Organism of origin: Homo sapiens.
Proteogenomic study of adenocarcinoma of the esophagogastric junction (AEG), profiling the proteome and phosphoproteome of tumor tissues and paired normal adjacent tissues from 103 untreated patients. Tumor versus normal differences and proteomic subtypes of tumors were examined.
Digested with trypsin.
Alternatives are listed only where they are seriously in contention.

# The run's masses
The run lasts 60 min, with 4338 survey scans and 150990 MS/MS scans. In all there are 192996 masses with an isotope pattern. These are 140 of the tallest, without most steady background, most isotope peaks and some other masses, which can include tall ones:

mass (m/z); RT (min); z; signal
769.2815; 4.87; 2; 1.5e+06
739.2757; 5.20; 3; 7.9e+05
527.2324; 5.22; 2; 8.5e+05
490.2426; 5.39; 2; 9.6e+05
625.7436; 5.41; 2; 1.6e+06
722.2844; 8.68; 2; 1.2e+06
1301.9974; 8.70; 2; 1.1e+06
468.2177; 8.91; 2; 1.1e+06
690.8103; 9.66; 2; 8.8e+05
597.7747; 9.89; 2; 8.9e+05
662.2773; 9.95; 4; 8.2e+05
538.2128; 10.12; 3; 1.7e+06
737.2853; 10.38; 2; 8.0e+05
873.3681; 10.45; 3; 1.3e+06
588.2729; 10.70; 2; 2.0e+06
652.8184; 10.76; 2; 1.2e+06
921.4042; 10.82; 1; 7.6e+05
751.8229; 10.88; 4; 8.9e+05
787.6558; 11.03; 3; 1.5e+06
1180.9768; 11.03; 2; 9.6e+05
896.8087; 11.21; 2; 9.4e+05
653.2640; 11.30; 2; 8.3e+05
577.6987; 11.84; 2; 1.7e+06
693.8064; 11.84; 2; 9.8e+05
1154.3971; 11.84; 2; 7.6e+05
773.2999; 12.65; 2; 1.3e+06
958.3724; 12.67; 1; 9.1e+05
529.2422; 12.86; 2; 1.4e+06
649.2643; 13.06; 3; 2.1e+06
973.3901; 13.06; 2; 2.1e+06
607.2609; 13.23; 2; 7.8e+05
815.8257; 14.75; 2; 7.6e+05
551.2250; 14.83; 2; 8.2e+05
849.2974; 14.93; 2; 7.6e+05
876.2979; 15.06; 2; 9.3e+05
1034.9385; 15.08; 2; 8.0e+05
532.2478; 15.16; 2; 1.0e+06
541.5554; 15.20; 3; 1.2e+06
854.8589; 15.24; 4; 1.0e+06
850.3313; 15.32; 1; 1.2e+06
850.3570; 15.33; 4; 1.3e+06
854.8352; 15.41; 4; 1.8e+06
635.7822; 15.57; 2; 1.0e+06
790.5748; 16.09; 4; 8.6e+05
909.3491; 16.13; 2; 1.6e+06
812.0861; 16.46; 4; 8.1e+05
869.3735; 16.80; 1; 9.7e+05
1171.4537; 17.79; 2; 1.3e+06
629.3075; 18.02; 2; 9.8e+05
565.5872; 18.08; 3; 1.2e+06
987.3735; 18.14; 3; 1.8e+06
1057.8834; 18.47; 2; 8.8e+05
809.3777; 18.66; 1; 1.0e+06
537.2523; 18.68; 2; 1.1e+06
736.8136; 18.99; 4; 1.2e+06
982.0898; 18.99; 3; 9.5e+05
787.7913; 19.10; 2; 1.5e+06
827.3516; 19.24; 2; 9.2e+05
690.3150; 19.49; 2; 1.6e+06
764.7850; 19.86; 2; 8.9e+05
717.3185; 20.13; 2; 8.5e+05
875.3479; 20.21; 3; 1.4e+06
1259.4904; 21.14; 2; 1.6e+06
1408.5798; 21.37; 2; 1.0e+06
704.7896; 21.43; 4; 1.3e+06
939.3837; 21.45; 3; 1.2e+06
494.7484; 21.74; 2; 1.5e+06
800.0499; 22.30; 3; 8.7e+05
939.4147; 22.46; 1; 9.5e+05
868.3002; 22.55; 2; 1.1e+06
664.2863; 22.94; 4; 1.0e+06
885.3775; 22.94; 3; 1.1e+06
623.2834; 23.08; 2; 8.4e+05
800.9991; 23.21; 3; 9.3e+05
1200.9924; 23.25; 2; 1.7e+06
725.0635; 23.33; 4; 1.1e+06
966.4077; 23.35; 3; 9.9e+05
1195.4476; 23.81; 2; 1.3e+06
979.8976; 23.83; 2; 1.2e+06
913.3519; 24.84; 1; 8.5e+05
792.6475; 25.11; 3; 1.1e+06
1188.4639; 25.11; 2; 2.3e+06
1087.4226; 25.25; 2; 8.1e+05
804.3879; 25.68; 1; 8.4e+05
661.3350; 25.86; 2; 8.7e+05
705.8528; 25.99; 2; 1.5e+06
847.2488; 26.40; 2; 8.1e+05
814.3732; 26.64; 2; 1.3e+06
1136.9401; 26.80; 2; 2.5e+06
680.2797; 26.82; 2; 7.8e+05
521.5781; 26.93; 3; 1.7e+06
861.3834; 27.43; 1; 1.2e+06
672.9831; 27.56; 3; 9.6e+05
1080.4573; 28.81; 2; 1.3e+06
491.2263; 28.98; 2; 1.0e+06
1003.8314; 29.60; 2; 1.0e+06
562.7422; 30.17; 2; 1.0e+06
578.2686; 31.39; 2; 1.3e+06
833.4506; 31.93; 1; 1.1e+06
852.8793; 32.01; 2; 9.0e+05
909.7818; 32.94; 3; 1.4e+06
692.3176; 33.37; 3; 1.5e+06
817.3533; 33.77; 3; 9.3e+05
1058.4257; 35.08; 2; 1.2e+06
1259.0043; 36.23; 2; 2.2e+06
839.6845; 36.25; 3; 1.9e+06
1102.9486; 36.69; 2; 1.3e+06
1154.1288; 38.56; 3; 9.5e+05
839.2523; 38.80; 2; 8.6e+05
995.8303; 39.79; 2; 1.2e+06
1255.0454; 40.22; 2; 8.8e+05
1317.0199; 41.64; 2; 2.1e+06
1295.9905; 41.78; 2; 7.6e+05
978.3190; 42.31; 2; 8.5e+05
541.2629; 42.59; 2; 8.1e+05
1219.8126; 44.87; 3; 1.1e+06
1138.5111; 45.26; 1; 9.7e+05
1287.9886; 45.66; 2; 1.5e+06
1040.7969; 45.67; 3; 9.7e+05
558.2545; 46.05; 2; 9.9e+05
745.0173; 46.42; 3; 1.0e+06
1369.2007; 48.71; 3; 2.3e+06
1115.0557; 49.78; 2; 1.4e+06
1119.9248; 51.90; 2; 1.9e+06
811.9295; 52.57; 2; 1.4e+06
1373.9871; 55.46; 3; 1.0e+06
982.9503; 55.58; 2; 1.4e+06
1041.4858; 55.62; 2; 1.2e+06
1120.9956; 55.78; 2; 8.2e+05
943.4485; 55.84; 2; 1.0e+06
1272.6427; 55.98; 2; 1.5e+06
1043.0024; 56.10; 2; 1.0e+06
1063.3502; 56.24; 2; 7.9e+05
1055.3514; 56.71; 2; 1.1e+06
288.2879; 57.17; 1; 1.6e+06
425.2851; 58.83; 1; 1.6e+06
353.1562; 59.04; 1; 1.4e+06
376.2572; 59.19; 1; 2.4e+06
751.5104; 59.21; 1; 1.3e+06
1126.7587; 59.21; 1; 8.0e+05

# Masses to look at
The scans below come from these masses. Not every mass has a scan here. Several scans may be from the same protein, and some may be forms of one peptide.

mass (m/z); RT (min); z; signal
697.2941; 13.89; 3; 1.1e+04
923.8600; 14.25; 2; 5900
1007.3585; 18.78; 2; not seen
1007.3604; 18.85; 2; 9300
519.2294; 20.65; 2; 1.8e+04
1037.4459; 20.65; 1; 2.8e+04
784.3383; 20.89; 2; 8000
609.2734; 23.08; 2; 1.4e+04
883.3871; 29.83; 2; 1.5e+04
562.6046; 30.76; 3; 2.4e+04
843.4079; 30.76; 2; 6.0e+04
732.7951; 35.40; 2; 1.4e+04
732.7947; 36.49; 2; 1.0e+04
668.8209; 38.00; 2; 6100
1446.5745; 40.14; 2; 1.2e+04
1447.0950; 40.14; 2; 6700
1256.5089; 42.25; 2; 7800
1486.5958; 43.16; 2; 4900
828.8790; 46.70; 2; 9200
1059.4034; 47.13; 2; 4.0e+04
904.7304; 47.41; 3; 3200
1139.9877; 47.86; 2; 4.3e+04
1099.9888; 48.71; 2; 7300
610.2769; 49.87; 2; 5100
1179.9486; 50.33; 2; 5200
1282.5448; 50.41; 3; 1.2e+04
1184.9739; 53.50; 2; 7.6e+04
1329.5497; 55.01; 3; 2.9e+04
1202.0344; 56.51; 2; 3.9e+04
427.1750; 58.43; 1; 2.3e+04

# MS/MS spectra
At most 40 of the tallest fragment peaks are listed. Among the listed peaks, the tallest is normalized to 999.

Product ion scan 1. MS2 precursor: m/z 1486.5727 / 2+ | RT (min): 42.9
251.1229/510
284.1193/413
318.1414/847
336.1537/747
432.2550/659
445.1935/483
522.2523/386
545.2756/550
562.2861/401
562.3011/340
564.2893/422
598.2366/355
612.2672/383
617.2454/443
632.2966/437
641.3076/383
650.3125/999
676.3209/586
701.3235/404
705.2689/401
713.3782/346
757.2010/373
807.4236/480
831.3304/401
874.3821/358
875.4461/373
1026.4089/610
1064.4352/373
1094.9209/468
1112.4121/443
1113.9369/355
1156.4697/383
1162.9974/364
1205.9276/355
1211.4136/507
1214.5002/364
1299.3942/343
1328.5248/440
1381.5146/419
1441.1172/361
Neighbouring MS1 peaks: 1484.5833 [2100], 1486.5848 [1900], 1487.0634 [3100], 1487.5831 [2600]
Interpreted peaks:
432.2550 → y4
676.3209 → y6
336.1537 → b3
650.3125 → b6
874.3821 → y8-H3PO4
1112.4121 → y10-H2O
1156.4697 → y22-H3PO4²⁺
318.1414 → b3-H2O
545.2756 → b5-H2O
632.2966 → b6-H2O
Top hit: STFVQSPADAC[Carbamidomethyl]TPPDTS[Phospho]SAS[Phospho]EDEGSLR
Estimated confidence: speculative, 15%
Also possible: STFVQSPADAC[Carbamidomethyl]T[Phospho]PPDTSSAS[Phospho]EDEGSLR (speculative, 10%); STFVQSPADAC[Carbamidomethyl]TPPDTSS[Phospho]AS[Phospho]EDEGSLR (speculative, 10%); STFVQSPADAC[Carbamidomethyl]TPPDT[Phospho]SSAS[Phospho]EDEGSLR (speculative, 5%); something unlisted (tentative, 60%)
The fragments leave the site open.

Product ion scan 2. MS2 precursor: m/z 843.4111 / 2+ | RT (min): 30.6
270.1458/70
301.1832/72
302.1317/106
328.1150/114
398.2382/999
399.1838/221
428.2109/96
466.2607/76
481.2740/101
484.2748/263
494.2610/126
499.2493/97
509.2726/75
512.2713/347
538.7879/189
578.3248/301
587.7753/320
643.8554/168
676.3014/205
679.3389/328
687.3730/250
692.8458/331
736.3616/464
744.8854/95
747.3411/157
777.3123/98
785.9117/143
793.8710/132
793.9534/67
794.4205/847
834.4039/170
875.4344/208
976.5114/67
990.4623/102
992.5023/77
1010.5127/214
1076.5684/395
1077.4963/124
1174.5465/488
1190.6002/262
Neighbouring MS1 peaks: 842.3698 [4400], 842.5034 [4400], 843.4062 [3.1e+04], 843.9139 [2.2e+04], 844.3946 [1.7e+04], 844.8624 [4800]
Interpreted peaks:
301.1832 → y3
398.2382 → y4
676.3014 → y6
747.3411 → y7
875.4344 → y8
990.4623 → y9
1077.4963 → y10
1174.5465 → y11
587.7753 → y11²⁺
692.8458 → y13²⁺
736.3616 → y14²⁺
793.8710 → y15²⁺
302.1317 → b3
399.1838 → b4
512.2713 → b5
1010.5127 → b10
481.2740 → y5-H3PO4
578.3248 → y6-H3PO4
1076.5684 → y11-H3PO4
538.7879 → y11-H3PO4²⁺
643.8554 → y13-H3PO4²⁺
687.3730 → y14-H3PO4²⁺
744.8854 → y15-H3PO4²⁺
494.2610 → b5-H2O
992.5023 → b10-H2O
1190.6002 → b12-H3PO4
484.2748 → a5
794.4205 → prec-H3PO4²⁺
834.4039 → prec-H2O²⁺
428.2109 → int(PSDK)
499.2493 → int(PSDKA)
Top hit: VDSPLPSDKAPT[Phospho]PPGK
Estimated confidence: firm, 99%

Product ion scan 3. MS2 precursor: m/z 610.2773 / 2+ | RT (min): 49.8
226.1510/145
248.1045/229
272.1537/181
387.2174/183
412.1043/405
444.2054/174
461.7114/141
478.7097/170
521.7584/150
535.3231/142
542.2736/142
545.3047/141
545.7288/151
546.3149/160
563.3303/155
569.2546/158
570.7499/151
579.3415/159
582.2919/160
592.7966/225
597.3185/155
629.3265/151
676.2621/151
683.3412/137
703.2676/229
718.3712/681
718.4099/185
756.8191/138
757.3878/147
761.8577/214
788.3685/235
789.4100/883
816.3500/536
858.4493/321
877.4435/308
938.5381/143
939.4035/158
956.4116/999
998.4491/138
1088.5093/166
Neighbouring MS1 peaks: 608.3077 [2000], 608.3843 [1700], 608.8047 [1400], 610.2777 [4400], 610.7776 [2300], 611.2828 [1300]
Interpreted peaks:
412.1043 → b3
703.2676 → b6
816.3500 → b7
597.3185 → y6-NH3
718.3712 → b7-H3PO4
789.4100 → b8-H3PO4
956.4116 → b9-H2O
Top hit: TET[Phospho]PPPLASLN
Estimated confidence: speculative, 35%
Also possible: T[Phospho]ETPPPLASLN (speculative, 10%); something unlisted (tentative, 55%)
The fragments leave the site open.

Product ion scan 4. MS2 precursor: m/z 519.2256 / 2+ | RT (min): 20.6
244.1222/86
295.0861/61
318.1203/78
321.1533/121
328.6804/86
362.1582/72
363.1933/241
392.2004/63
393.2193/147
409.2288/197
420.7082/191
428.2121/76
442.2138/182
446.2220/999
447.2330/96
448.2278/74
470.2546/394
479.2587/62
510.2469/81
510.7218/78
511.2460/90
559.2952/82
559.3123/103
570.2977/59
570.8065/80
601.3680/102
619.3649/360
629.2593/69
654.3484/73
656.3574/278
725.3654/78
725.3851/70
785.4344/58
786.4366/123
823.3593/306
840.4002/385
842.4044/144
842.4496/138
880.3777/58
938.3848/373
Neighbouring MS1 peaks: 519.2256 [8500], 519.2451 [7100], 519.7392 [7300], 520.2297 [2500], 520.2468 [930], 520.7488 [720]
Interpreted peaks:
446.2220 → y4
559.3123 → y5
656.3574 → y6
328.6804 → y6²⁺
823.3593 → y7
938.3848 → y8
428.2121 → y4-H2O
725.3851 → y7-H3PO4
363.1933 → y7-H3PO4²⁺
840.4002 → y8-H3PO4
420.7082 → y8-H3PO4²⁺
510.7218 → prec-NH3²⁺
Top hit: VDS[Phospho]PLPSDK
Estimated confidence: firm, 99%

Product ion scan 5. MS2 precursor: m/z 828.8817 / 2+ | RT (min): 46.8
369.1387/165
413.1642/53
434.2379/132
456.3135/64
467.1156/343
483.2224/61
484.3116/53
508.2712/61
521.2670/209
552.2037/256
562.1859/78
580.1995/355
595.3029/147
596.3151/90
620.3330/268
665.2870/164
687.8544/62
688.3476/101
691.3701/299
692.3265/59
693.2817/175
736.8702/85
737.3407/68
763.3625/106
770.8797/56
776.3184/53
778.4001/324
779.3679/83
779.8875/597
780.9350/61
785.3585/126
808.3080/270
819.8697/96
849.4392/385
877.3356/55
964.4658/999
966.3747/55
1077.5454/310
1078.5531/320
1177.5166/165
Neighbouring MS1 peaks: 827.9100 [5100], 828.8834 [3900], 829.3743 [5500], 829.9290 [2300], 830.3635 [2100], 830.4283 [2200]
Interpreted peaks:
434.2379 → y4
521.2670 → y5
620.3330 → y6
691.3701 → y7
778.4001 → y8
849.4392 → y9
964.4658 → y10
1077.5454 → y11
785.3585 → y15²⁺
467.1156 → b4
580.1995 → b5
693.2817 → b6
808.3080 → b7
966.3747 → b9
369.1387 → b4-H3PO4
562.1859 → b5-H2O
595.3029 → b6-H3PO4
552.2037 → a5
665.2870 → a6
779.8875 → prec-H3PO4²⁺
819.8697 → prec-H2O²⁺
1078.5531 → y11 iso1
Top hit: SPS[Phospho]DLLDASAVSATSR
Estimated confidence: fair, 80%
Also possible: S[Phospho]PSDLLDASAVSATSR (speculative, 20%)
The fragments leave the site open.

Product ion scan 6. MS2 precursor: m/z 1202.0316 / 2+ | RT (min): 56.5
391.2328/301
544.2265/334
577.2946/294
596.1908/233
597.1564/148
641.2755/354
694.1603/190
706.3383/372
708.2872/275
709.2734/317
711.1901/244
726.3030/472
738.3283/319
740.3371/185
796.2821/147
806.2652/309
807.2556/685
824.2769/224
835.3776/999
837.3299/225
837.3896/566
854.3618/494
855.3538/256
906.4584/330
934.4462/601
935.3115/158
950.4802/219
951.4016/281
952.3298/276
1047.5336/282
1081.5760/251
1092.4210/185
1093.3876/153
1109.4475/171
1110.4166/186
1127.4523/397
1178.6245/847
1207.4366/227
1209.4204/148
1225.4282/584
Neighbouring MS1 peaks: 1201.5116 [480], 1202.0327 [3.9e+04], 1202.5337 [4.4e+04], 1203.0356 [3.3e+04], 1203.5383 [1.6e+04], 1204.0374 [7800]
Interpreted peaks:
1081.5760 → y10
1178.6245 → y11
597.1564 → b5
711.1901 → b6
824.2769 → b7
952.3298 → b8
1110.4166 → b10
1225.4282 → b11
694.1603 → b6-NH3
726.3030 → b7-H3PO4
806.2652 → b7-H2O
807.2556 → b7-NH3
854.3618 → b8-H3PO4
935.3115 → b8-NH3
1092.4210 → b10-H2O
1093.3876 → b10-NH3
1127.4523 → b11-H3PO4
1207.4366 → b11-H2O
796.2821 → a7
391.2328 → int(PPPV)
577.2946 → int(PPPVGE)
641.2755 → int(PVGEEE)
Top hit: QGS[Phospho]EDNLQGTDPPPVGEEEVLL
Estimated confidence: good, 90%

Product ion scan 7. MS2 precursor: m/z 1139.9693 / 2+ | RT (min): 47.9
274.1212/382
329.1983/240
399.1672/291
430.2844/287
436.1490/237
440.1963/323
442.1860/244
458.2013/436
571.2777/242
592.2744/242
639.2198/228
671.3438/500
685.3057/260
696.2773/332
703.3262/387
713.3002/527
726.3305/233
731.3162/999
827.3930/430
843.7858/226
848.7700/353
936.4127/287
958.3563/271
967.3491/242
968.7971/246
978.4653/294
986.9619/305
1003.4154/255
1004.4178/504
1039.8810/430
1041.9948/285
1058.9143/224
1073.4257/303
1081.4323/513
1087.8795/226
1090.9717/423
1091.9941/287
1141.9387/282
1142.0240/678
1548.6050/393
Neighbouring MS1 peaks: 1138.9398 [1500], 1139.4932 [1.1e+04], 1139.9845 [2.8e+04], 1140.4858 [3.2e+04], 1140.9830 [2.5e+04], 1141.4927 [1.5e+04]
Interpreted peaks:
671.3438 → y6
1548.6050 → y13
1003.4154 → y17²⁺
274.1212 → b2
731.3162 → b6
827.3930 → y8-H3PO4
713.3002 → b6-H2O
703.3262 → a6
1090.9717 → prec-H3PO4²⁺
458.2013 → int(IC[Carbamidomethyl]PS)
Top hit: C[Carbamidomethyl]IC[Carbamidomethyl]PSLPYS[Phospho]PVSS[Phospho]PQSSPR
Estimated confidence: tentative, 50%
Also possible: something unlisted (tentative, 50%)

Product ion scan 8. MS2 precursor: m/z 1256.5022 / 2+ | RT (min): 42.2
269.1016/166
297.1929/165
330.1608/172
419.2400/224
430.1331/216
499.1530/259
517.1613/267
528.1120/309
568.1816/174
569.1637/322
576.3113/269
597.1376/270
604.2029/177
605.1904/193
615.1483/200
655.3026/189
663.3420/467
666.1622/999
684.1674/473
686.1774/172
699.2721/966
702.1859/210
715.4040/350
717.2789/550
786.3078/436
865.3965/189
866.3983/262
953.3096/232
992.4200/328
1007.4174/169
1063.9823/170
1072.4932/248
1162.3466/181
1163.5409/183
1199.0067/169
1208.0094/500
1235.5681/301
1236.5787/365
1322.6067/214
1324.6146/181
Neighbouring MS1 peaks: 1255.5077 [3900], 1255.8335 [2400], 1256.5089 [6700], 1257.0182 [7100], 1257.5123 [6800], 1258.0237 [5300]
Interpreted peaks:
576.3113 → y5
663.3420 → y6
865.3965 → y8
1235.5681 → y11
1322.6067 → y12
528.1120 → b4
615.1483 → b5
702.1859 → b6
297.1929 → y3-H2O
1007.4174 → y9-H2O
430.1331 → b4-H3PO4
517.1613 → b5-H3PO4
597.1376 → b5-H2O
604.2029 → b6-H3PO4
684.1674 → b6-H2O
717.2789 → b7-H3PO4
1236.5787 → y11 iso1
Top hit: C[Carbamidomethyl]AS[Phospho]ESSISSSNSPLC[Carbamidomethyl]DSSFNAPK
Estimated confidence: good, 85%
Also possible: something unlisted (speculative, 15%)

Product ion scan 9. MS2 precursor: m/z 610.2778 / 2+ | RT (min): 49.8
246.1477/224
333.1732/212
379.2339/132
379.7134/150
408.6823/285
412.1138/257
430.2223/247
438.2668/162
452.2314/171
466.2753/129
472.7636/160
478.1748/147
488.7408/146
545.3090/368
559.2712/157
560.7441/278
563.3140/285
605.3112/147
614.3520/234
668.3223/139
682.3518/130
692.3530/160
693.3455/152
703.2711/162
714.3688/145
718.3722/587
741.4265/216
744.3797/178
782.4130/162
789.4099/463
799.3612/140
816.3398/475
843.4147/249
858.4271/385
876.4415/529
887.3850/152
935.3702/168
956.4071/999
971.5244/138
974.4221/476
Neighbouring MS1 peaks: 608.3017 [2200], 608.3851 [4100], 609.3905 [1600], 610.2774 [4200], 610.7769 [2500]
Interpreted peaks:
246.1477 → y2
333.1732 → y3
614.3520 → y6
412.1138 → b3
703.2711 → b6
816.3398 → b7
887.3850 → b8
974.4221 → b9
718.3722 → b7-H3PO4
789.4099 → b8-H3PO4
876.4415 → b9-H3PO4
956.4071 → b9-H2O
379.2339 → int(PPLA)
Top hit: TET[Phospho]PPPLASLN
Estimated confidence: fair, 70%
Also possible: T[Phospho]ETPPPLASLN (speculative, 30%)
The fragments leave the site open.

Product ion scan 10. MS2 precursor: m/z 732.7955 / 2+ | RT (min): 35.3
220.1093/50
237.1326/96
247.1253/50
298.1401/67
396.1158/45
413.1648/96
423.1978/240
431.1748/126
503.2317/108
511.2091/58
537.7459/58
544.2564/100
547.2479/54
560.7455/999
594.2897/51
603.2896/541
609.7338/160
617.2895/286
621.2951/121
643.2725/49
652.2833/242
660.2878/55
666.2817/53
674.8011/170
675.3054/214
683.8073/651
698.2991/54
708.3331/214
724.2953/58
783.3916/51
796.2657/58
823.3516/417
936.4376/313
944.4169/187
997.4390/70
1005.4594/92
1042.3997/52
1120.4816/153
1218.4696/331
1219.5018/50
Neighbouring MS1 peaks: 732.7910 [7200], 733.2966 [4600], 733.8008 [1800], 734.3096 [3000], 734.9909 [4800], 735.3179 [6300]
Interpreted peaks:
247.1253 → y2
1042.3997 → y9
237.1326 → b2
423.1978 → b4
621.2951 → b6
708.3331 → b7
823.3516 → b8
936.4376 → b9
1218.4696 → b11
609.7338 → b11²⁺
666.2817 → b12²⁺
431.1748 → y4-H3PO4
544.2564 → y5-H3PO4
944.4169 → y9-H3PO4
603.2896 → b6-H2O
1005.4594 → b10-H3PO4
503.2317 → b10-H3PO4²⁺
1120.4816 → b11-H3PO4
560.7455 → b11-H3PO4²⁺
617.2895 → b12-H3PO4²⁺
683.8073 → prec-H3PO4²⁺
724.2953 → prec-NH3²⁺
396.1158 → int(DLS[Phospho])
Top hit: VHGEPTSDLS[Phospho]DID
Estimated confidence: firm, 99%

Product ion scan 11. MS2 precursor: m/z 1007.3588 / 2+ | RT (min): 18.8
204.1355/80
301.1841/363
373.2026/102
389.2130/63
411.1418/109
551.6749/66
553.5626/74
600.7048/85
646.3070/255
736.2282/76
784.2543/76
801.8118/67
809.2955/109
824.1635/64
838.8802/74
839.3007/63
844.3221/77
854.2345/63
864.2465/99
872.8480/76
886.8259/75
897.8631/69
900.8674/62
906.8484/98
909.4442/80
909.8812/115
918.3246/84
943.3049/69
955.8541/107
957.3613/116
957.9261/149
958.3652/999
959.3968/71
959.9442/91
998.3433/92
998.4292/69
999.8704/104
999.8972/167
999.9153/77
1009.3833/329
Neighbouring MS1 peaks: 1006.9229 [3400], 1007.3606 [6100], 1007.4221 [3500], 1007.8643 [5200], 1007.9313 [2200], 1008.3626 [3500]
Interpreted peaks:
204.1355 → y2
301.1841 → y3
646.3070 → y6
411.1418 → b3
958.3652 → prec-H3PO4²⁺
998.3433 → prec-H2O²⁺
Top hit: S[Phospho]RSTC[Carbamidomethyl]GDS[Phospho]EVEEESPGK
Estimated confidence: speculative, 25%
Also possible: S[Phospho]RS[Phospho]TC[Carbamidomethyl]GDSEVEEESPGK (speculative, 20%); S[Phospho]RST[Phospho]C[Carbamidomethyl]GDSEVEEESPGK (speculative, 15%); S[Phospho]RSTC[Carbamidomethyl]GDSEVEEES[Phospho]PGK (speculative, 10%); something unlisted (speculative, 30%)
The fragments leave the site open.

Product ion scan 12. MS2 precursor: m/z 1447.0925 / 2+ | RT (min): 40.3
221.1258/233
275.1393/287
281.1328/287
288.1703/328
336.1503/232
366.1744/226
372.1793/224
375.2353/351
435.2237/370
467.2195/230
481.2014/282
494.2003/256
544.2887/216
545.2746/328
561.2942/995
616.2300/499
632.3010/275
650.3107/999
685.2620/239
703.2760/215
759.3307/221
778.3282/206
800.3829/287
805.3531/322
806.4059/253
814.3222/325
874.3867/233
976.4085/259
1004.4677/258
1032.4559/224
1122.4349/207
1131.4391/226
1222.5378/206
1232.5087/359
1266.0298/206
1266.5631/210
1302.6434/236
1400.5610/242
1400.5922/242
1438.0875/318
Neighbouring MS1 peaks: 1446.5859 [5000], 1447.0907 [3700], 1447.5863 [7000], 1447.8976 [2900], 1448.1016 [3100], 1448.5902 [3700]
Interpreted peaks:
375.2353 → y3
561.2942 → y5
805.3531 → y7
814.3222 → y15²⁺
336.1503 → b3
435.2237 → b4
650.3107 → b6
1004.4677 → b10
874.3867 → y8-H3PO4
1032.4559 → y10-H3PO4
545.2746 → b5-H2O
632.3010 → b6-H2O
800.3829 → b8-H2O
1438.0875 → prec-NH3²⁺
Top hit: STFVQSPADAC[Carbamidomethyl]TPPDTSSAS[Phospho]EDEGSLR via the M+1 peak
Estimated confidence: fair, 80%
Also possible: something unlisted (speculative, 20%)

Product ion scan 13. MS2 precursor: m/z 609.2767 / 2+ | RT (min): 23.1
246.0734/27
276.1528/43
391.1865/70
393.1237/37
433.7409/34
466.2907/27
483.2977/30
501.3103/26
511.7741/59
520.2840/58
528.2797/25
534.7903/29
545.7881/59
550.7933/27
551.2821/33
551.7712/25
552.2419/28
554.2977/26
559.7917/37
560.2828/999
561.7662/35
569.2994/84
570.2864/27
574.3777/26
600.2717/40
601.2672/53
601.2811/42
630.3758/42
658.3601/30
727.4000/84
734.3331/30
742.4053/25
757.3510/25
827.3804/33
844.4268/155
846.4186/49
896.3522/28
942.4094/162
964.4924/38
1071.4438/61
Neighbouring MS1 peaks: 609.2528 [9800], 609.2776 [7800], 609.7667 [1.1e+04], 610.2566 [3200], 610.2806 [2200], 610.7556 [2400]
Interpreted peaks:
276.1528 → y2
391.1865 → y3
827.3804 → b7
942.4094 → b8
1071.4438 → b9
393.1237 → b3-H2O
658.3601 → b6-H3PO4
844.4268 → b8-H3PO4
560.2828 → prec-H3PO4²⁺
600.2717 → prec-H2O²⁺
Top hit: RSS[Phospho]VVFADEK
Estimated confidence: tentative, 55%
Also possible: RS[Phospho]SVVFADEK (speculative, 35%)
The fragments leave the site open.

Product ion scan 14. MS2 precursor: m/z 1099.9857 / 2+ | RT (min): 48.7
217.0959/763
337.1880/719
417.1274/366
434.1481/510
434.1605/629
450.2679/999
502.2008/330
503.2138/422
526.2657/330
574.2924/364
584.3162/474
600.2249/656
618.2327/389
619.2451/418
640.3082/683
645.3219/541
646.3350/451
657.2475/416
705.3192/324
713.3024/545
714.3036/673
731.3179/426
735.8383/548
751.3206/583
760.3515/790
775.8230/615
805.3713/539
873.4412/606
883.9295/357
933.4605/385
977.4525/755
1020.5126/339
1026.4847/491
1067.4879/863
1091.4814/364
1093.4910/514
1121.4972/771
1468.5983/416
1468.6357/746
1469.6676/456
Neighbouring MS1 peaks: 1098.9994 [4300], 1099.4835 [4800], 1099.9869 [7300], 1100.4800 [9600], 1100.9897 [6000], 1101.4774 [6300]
Interpreted peaks:
751.3206 → y6
1121.4972 → y10
1468.6357 → y13
434.1481 → b3
618.2327 → b5
731.3179 → b6
600.2249 → b5-H2O
713.3024 → b6-H2O
1091.4814 → prec-NH3²⁺
645.3219 → int(PSLPYS)
Top hit: C[Carbamidomethyl]IC[Carbamidomethyl]PSLPYSPVSSPQSS[Phospho]PR
Estimated confidence: tentative, 60%
Also possible: C[Carbamidomethyl]IC[Carbamidomethyl]PSLPYSPVSSPQS[Phospho]SPR (speculative, 20%); C[Carbamidomethyl]IC[Carbamidomethyl]PSLPYSPVSS[Phospho]PQSSPR (speculative, 10%); something unlisted (speculative, 10%)
The fragments leave the site open.

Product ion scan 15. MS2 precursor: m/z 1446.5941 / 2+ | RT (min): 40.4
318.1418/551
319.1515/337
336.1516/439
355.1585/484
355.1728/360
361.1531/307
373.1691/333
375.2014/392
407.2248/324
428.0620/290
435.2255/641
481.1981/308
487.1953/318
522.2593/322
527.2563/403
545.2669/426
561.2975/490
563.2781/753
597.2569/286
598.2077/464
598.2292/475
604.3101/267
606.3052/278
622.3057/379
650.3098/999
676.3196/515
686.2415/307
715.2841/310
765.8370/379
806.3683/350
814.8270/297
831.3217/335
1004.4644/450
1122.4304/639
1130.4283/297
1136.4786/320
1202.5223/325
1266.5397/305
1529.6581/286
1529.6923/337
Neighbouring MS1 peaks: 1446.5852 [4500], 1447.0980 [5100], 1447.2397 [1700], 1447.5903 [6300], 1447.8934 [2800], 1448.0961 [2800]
Interpreted peaks:
561.2975 → y5
676.3196 → y6
1130.4283 → y10
336.1516 → b3
435.2255 → b4
563.2781 → b5
650.3098 → b6
1004.4644 → b10
1529.6581 → y15-H3PO4
318.1418 → b3-H2O
545.2669 → b5-H2O
407.2248 → a4
355.1585 → int(PADA)
375.2014 → int(FVQ)
Top hit: STFVQSPADAC[Carbamidomethyl]TPPDTSSAS[Phospho]EDEGSLR
Estimated confidence: tentative, 45%
Also possible: STFVQSPADAC[Carbamidomethyl]TPPDTSS[Phospho]ASEDEGSLR (speculative, 35%); something unlisted (speculative, 20%)
The fragments leave the site open.

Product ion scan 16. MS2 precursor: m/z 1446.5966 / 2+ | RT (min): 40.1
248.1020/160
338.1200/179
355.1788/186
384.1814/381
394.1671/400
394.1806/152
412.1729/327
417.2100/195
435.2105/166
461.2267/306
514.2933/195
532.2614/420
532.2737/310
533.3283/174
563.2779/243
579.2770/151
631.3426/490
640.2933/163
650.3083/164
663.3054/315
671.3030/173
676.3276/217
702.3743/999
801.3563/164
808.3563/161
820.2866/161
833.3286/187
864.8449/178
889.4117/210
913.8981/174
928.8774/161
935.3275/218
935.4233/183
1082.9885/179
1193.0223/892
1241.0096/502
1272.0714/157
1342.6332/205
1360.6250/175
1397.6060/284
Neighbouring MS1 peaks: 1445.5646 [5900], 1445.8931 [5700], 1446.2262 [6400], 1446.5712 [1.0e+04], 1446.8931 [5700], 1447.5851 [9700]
Interpreted peaks:
676.3276 → y6
864.8449 → y16²⁺
563.2779 → b5
650.3083 → b6
417.2100 → b4-H2O
1397.6060 → prec-H3PO4²⁺
Top hit: STFVQSPADAC[Carbamidomethyl]TPPDTSSAS[Phospho]EDEGSLR
Estimated confidence: speculative, 20%
Also possible: STFVQSPADAC[Carbamidomethyl]TPPDTSS[Phospho]ASEDEGSLR (speculative, 15%); STFVQSPADAC[Carbamidomethyl]TPPDTS[Phospho]SASEDEGSLR (speculative, 15%); something unlisted (tentative, 50%)
The fragments leave the site open.

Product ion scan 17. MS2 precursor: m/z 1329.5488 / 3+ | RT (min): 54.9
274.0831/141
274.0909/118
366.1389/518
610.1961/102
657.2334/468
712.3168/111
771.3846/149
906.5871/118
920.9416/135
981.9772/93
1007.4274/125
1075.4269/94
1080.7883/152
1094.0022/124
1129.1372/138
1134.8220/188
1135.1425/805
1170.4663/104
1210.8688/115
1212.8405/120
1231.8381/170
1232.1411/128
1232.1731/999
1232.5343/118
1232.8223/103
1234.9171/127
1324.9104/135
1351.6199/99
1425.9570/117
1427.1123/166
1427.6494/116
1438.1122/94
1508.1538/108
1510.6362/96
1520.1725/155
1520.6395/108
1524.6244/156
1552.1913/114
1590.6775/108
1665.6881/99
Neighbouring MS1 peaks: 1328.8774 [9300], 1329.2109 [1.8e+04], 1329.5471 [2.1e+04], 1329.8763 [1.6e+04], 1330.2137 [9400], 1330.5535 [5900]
Interpreted peaks: no assignments
Top hit: unidentified

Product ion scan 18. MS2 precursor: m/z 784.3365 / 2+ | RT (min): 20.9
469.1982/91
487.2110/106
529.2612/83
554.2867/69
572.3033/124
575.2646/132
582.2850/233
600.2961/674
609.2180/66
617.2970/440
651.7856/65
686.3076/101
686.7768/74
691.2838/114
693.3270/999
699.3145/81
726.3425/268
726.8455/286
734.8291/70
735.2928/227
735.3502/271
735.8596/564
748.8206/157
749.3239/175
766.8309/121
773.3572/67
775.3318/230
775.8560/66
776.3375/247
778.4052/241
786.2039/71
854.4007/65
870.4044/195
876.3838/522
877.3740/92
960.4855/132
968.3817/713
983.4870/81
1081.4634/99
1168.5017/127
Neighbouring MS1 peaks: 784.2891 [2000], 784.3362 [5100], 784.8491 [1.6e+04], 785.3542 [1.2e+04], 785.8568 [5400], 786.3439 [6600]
Interpreted peaks:
617.2970 → y6
968.3817 → y9
1081.4634 → y10
1168.5017 → y11
748.8206 → y15²⁺
487.2110 → b6
600.2961 → b7
773.3572 → y8-H3PO4
870.4044 → y9-H3PO4
983.4870 → y10-H3PO4
691.2838 → y14-H2O²⁺
469.1982 → b6-H2O
582.2850 → b7-H2O
572.3033 → a7
735.3502 → prec-H3PO4²⁺
775.3318 → prec-H2O²⁺
529.2612 → int(PSGSSL)
749.3239 → y15²⁺ iso1
Top hit: APSGSSLPSS[Phospho]PGSNSR
Estimated confidence: fair, 80%
Also possible: APSGSSLPS[Phospho]SPGSNSR (speculative, 10%)
The fragments leave the site open.

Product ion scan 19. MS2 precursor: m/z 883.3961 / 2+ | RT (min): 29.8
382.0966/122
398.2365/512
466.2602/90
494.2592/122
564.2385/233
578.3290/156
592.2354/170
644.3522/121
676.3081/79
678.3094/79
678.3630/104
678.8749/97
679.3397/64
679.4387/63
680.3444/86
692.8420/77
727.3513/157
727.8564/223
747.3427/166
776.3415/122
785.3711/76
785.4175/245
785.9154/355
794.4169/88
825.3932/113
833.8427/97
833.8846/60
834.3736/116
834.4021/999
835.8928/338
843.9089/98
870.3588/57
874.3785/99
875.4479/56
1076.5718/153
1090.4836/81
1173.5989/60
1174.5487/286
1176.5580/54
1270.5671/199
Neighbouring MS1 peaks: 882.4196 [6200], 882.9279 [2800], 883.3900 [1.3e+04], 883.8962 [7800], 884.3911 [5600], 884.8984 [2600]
Against scan 2, the neutral mass is about 79.97 Da heavier. Recurring here: that scan's y4, y6, y7, y8, y11 and y13²⁺. Shifted by that mass, divided by the ion's charge: that scan's b3 to 382.0966, b5 to 592.2354, b10 to 1090.4836, y14²⁺ to 776.3415.
Interpreted peaks:
398.2365 → y4
676.3081 → y6
747.3427 → y7
875.4479 → y8
1174.5487 → y11
692.8420 → y13²⁺
776.3415 → y14²⁺
382.0966 → b3
592.2354 → b5
1090.4836 → b10
578.3290 → y6-H3PO4
1076.5718 → y11-H3PO4
727.3513 → y14-H3PO4²⁺
494.2592 → b5-H3PO4
1270.5671 → b12-H3PO4
564.2385 → a5
834.4021 → prec-H3PO4²⁺
874.3785 → prec-H2O²⁺
727.8564 → y14-H3PO4²⁺ iso1
Top hit: VDS[Phospho]PLPSDKAPT[Phospho]PPGK
Estimated confidence: good, 90%

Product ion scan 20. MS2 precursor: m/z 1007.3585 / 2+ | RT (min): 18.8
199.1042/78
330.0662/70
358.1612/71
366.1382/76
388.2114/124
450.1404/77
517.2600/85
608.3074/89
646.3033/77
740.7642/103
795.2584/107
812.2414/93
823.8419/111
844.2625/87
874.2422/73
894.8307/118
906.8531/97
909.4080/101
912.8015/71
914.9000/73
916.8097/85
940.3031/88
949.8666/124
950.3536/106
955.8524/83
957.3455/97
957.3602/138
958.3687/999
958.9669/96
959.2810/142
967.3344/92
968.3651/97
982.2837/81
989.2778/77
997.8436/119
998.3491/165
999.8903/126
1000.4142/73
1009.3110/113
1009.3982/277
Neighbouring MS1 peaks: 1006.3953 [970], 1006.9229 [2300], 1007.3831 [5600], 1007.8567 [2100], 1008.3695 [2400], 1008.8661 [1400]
Interpreted peaks:
388.2114 → y4
517.2600 → y5
646.3033 → y6
844.2625 → b7
958.3687 → prec-H3PO4²⁺
998.3491 → prec-H2O²⁺
358.1612 → int(EVE)
Top hit: S[Phospho]RSTC[Carbamidomethyl]GDS[Phospho]EVEEESPGK
Estimated confidence: tentative, 55%
Also possible: SRS[Phospho]TC[Carbamidomethyl]GDS[Phospho]EVEEESPGK (speculative, 15%); SRST[Phospho]C[Carbamidomethyl]GDS[Phospho]EVEEESPGK (speculative, 5%); S[Phospho]RS[Phospho]TC[Carbamidomethyl]GDSEVEEESPGK (speculative, 5%); something unlisted (speculative, 20%)
The fragments leave the site open.

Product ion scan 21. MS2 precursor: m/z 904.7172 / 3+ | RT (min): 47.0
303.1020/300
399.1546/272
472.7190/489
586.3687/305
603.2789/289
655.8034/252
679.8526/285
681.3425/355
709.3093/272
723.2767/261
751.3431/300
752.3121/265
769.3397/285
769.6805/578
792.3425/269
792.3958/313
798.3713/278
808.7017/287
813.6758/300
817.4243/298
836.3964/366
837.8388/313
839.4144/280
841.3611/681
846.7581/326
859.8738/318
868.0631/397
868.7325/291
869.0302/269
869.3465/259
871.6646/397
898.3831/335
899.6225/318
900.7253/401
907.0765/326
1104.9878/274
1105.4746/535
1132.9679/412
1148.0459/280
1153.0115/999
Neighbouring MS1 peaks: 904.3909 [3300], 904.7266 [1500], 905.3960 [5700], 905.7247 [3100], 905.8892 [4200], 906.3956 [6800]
Interpreted peaks: no assignments
Top hit: no reliable match

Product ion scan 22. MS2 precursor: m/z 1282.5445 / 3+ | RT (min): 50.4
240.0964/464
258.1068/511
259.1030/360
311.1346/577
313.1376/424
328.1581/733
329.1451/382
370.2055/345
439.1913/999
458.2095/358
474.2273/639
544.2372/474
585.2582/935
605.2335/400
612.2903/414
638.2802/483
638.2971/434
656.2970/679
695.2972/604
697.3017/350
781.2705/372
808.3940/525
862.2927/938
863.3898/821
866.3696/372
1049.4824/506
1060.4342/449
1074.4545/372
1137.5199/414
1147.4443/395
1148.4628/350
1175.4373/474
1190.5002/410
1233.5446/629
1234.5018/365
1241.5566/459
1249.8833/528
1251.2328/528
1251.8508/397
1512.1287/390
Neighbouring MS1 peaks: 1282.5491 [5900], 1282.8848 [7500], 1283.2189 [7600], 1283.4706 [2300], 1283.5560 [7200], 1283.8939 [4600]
Interpreted peaks:
638.2802 → y6
695.2972 → y7
862.2927 → y8
1060.4342 → y10
1234.5018 → y12
258.1068 → b2
329.1451 → b3
585.2582 → b5
656.2970 → b6
863.3898 → y9-H3PO4
1049.4824 → y11-H3PO4
240.0964 → b2-H2O
311.1346 → b3-H2O
439.1913 → b4-H2O
638.2971 → b6-H2O
808.3940 → b8-H2O
1249.8833 → prec-H3PO4³⁺
328.1581 → int(QAQ)
370.2055 → int(QAGL)
Top hit: EQAQQAGLDDEVPHGQESDLFSETSSVVS[Phospho]GSEMSGK
Estimated confidence: tentative, 55%
Also possible: EQAQQAGLDDEVPHGQESDLFSETSSVVSGS[Phospho]EMSGK (speculative, 20%); EQAQQAGLDDEVPHGQESDLFSETSSVVSGSEMS[Phospho]GK (speculative, 15%)
The fragments leave the site open.

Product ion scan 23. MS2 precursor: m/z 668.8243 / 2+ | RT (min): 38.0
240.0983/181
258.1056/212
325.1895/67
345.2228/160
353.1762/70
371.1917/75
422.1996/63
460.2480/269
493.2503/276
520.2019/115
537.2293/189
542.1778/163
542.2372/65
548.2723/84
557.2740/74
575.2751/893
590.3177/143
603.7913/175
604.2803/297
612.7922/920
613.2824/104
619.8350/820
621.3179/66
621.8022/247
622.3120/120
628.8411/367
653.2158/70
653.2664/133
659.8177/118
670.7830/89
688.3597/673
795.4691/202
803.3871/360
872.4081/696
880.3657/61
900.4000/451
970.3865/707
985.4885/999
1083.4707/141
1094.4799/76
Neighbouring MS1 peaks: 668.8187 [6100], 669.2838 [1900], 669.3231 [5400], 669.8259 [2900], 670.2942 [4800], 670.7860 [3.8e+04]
Interpreted peaks:
795.4691 → y7
542.1778 → b4
619.8350 → prec-H3PO4²⁺
659.8177 → prec-H2O²⁺
Top hit: SMRS[Phospho]PELALPR
Estimated confidence: speculative, 15%
Also possible: S[Phospho]MRSPELALPR (speculative, 10%); something unlisted (fair, 75%)
The fragments leave the site open.

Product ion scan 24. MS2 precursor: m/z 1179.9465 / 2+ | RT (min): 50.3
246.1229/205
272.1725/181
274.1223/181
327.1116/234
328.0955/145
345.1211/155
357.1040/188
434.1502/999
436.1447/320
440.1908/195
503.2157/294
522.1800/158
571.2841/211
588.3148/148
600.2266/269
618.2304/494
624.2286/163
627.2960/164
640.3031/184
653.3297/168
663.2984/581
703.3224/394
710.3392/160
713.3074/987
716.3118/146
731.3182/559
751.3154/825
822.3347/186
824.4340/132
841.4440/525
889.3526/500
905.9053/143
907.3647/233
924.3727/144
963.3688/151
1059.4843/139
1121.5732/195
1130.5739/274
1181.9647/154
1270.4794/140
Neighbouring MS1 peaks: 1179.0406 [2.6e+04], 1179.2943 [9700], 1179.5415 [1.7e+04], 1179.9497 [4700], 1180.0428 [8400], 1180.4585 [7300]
Interpreted peaks:
272.1725 → y2
751.3154 → y6
963.3688 → y16²⁺
274.1223 → b2
434.1502 → b3
618.2304 → b5
731.3182 → b6
653.3297 → y6-H3PO4
907.3647 → y8-H3PO4
1270.4794 → y11-H3PO4
822.3347 → y14-H3PO4²⁺
600.2266 → b5-H2O
713.3074 → b6-H2O
246.1229 → a2
703.3224 → a6
327.1116 → int(C[Carbamidomethyl]PS-H2O)
345.1211 → int(C[Carbamidomethyl]PS)
Top hit: C[Carbamidomethyl]IC[Carbamidomethyl]PSLPYS[Phospho]PVSS[Phospho]PQSS[Phospho]PR
Estimated confidence: fair, 65%
Also possible: C[Carbamidomethyl]IC[Carbamidomethyl]PSLPYS[Phospho]PVS[Phospho]SPQSS[Phospho]PR (speculative, 10%); C[Carbamidomethyl]IC[Carbamidomethyl]PSLPYS[Phospho]PVSS[Phospho]PQS[Phospho]SPR (speculative, 5%); something unlisted (speculative, 20%)
The fragments leave the site open.

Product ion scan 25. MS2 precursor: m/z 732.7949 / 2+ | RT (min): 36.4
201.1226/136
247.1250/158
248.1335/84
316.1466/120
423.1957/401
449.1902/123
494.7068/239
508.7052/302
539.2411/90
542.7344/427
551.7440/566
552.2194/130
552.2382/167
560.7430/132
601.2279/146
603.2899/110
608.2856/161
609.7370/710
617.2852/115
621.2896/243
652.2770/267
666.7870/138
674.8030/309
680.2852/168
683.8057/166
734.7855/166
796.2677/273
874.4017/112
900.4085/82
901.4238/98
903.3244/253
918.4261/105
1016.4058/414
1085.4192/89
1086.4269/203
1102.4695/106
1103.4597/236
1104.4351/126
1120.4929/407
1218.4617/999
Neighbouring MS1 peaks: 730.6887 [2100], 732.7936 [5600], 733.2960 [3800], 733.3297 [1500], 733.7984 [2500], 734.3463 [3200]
Same precursor as scan 10. A modification may sit on another residue here, which would move the fragments between the two sites. Recurring here: that scan's b4, b6, b11, b11²⁺ and y2.
Interpreted peaks:
247.1250 → y2
449.1902 → y4
423.1957 → b4
621.2896 → b6
903.3244 → b8
1016.4058 → b9
508.7052 → b9²⁺
1103.4597 → b10
552.2194 → b10²⁺
1218.4617 → b11
609.7370 → b11²⁺
603.2899 → b6-H2O
918.4261 → b9-H3PO4
1085.4192 → b10-H2O
1120.4929 → b11-H3PO4
560.7430 → b11-H3PO4²⁺
617.2852 → b12-H3PO4²⁺
683.8057 → prec-H3PO4²⁺
201.1226 → int(LS)
316.1466 → int(DLS)
Top hit: VHGEPTS[Phospho]DLSDID
Estimated confidence: good, 85%
Also possible: VHGEPT[Phospho]SDLSDID (speculative, 10%)
The fragments leave the site open.

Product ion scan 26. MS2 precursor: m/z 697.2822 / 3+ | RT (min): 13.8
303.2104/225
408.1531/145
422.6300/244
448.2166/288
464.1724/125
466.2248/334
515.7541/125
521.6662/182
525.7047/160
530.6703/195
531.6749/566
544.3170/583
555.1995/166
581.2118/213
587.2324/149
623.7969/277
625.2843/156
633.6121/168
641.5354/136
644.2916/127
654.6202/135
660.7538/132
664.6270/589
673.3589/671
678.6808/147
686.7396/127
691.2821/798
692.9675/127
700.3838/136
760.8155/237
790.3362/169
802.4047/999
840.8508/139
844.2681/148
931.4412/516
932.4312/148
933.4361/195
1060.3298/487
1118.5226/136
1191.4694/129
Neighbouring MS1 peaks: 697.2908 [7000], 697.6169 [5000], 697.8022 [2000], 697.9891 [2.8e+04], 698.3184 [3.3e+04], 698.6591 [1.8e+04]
Interpreted peaks:
303.2104 → y2
544.3170 → y5
673.3589 → y6
802.4047 → y7
931.4412 → y8
466.2248 → y8²⁺
515.7541 → y9²⁺
623.7969 → y11²⁺
844.2681 → b7
422.6300 → b7²⁺
1060.3298 → b9
530.6703 → b9²⁺
521.6662 → b9-H2O²⁺
664.6270 → prec-H3PO4³⁺
691.2821 → prec-H2O³⁺
Top hit: SRS[Phospho]TC[Carbamidomethyl]GDSEVEEESPGKR
Estimated confidence: speculative, 35%
Also possible: S[Phospho]RSTC[Carbamidomethyl]GDSEVEEESPGKR (speculative, 35%); SRST[Phospho]C[Carbamidomethyl]GDSEVEEESPGKR (speculative, 15%)
The fragments leave the site open.

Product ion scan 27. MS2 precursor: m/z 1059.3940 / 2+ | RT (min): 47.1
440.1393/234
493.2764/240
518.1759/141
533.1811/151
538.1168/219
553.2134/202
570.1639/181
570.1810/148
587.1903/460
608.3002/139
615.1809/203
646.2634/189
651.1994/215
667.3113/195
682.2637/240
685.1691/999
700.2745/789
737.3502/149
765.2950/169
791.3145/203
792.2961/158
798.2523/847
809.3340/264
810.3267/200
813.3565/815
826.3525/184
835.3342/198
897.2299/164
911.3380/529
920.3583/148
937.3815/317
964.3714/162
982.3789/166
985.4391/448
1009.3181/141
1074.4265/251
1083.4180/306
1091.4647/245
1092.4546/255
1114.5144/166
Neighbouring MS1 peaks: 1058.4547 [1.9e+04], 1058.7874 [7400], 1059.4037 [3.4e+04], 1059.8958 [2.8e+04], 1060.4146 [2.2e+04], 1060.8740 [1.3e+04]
Interpreted peaks:
1009.3181 → y8
646.2634 → b6
809.3340 → b7
937.3815 → b8
518.1759 → y5-H3PO4
685.1691 → y6-H3PO4
798.2523 → y7-H3PO4
911.3380 → y8-H3PO4
982.3789 → y9-H3PO4
1083.4180 → y10-H3PO4
791.3145 → b7-H2O
792.2961 → b7-NH3
920.3583 → b8-NH3
1091.4647 → b10-H2O
1092.4546 → b10-NH3
Top hit: LNSDDTYQTALLS[Phospho]GS[Phospho]DEE
Estimated confidence: good, 90%

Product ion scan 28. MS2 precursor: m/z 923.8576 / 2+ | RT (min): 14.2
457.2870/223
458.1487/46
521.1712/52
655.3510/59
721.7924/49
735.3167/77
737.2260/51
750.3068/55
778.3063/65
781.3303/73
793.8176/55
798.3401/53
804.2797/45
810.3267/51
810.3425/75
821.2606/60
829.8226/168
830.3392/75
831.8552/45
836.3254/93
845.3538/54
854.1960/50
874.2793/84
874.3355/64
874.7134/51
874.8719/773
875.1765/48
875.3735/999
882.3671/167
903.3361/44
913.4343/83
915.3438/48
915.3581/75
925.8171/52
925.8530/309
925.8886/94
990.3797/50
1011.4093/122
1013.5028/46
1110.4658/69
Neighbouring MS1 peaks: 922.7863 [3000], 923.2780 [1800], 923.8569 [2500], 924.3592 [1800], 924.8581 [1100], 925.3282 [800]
Interpreted peaks:
457.2870 → y4
882.3671 → y7
1011.4093 → y8
1110.4658 → y9
829.8226 → y14²⁺
521.1712 → b5
737.2260 → b7
836.3254 → b8
655.3510 → y6-H3PO4
735.3167 → y6-H2O
913.4343 → y8-H3PO4
874.8719 → prec-H3PO4²⁺
915.3438 → prec-NH3²⁺
875.3735 → prec-H3PO4²⁺ iso1
Top hit: STC[Carbamidomethyl]GDSEVEEES[Phospho]PGKR
Estimated confidence: good, 90%

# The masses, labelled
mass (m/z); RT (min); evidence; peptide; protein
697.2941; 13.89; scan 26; SRS[Phospho]TC[Carbamidomethyl]GDSEVEEESPGKR (site uncertain); BRD1
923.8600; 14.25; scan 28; STC[Carbamidomethyl]GDSEVEEES[Phospho]PGKR; BRD1
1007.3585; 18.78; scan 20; S[Phospho]RSTC[Carbamidomethyl]GDS[Phospho]EVEEESPGK (site uncertain); BRD1
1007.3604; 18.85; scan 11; S[Phospho]RSTC[Carbamidomethyl]GDS[Phospho]EVEEESPGK (only a guess); BRD1, if the peptide is right
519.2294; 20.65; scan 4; VDS[Phospho]PLPSDK; TMEM115
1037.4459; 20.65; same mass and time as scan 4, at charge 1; VDS[Phospho]PLPSDK; TMEM115
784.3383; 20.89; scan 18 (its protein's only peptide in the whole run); APSGSSLPSS[Phospho]PGSNSR (site uncertain); BTBD9 (rests on one peptide)
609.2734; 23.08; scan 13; RSS[Phospho]VVFADEK (site uncertain); DOCK2
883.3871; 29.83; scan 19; VDS[Phospho]PLPSDKAPT[Phospho]PPGK; TMEM115
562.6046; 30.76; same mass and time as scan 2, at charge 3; VDSPLPSDKAPT[Phospho]PPGK; TMEM115
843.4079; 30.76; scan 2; VDSPLPSDKAPT[Phospho]PPGK; TMEM115
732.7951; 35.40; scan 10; VHGEPTSDLS[Phospho]DID; BRD1
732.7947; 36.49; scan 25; VHGEPTS[Phospho]DLSDID (site uncertain); BRD1
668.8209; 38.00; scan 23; SMRS[Phospho]PELALPR (only a guess); PSMB8, if the peptide is right
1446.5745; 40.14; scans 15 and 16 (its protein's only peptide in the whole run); STFVQSPADAC[Carbamidomethyl]TPPDTSSAS[Phospho]EDEGSLR (only a guess); DIP2B, if the peptide is right (rests on one peptide)
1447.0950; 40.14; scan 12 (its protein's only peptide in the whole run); STFVQSPADAC[Carbamidomethyl]TPPDTSSAS[Phospho]EDEGSLR via the M+1 peak (uncertain); DIP2B, if the peptide is right (rests on one peptide)
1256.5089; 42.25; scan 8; C[Carbamidomethyl]AS[Phospho]ESSISSSNSPLC[Carbamidomethyl]DSSFNAPK; BRD1
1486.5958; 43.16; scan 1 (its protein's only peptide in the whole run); STFVQSPADAC[Carbamidomethyl]TPPDTS[Phospho]SAS[Phospho]EDEGSLR (only a guess); DIP2B, if the peptide is right (rests on one peptide)
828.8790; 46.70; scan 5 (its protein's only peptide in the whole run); SPS[Phospho]DLLDASAVSATSR (site uncertain); STX10 (rests on one peptide)
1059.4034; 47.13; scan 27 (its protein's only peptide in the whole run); LNSDDTYQTALLS[Phospho]GS[Phospho]DEE; TMEM45B (rests on one peptide)
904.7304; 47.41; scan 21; unknown; -
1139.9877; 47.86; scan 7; C[Carbamidomethyl]IC[Carbamidomethyl]PSLPYS[Phospho]PVSS[Phospho]PQSSPR (uncertain); CAMKK2 (or a close relative), if the peptide is right
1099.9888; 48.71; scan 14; C[Carbamidomethyl]IC[Carbamidomethyl]PSLPYSPVSSPQSS[Phospho]PR (site uncertain); CAMKK2 (or a close relative)
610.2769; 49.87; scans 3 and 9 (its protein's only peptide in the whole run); TET[Phospho]PPPLASLN (site uncertain); LSM12 (rests on one peptide)
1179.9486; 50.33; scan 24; C[Carbamidomethyl]IC[Carbamidomethyl]PSLPYS[Phospho]PVSS[Phospho]PQSS[Phospho]PR (site uncertain); CAMKK2 (or a close relative)
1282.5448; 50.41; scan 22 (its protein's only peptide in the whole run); EQAQQAGLDDEVPHGQESDLFSETSSVVS[Phospho]GSEMSGK (site uncertain); ELP1 (rests on one peptide)
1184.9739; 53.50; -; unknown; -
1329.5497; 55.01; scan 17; unknown; -
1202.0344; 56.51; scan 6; QGS[Phospho]EDNLQGTDPPPVGEEEVLL; CAMKK2
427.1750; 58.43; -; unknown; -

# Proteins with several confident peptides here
- Scans 2, 4 and 19: 2 peptides of Transmembrane protein 115 (TMEM115, Q12893). These scans cover residues 318-333 of its 351 residues.
- Scans 6, 14 and 24: 2 peptides of Isoform 3 of Calcium/calmodulin-dependent protein kinase kinase 2 (CAMKK2, Q96RR4-3). These scans cover residues 121-139 and 520-541 of its 541 residues. 1 of the peptides could also come from a close relative. Scan 7 may belong here too.
- Scans 8, 10, 20, 25, 26 and 28: 5 peptides of Bromodomain-containing protein 1 (BRD1, O95696). These scans cover residues 801-818, 850-872 and 1046-1058 of its 1058 residues. Scan 11 may belong here too.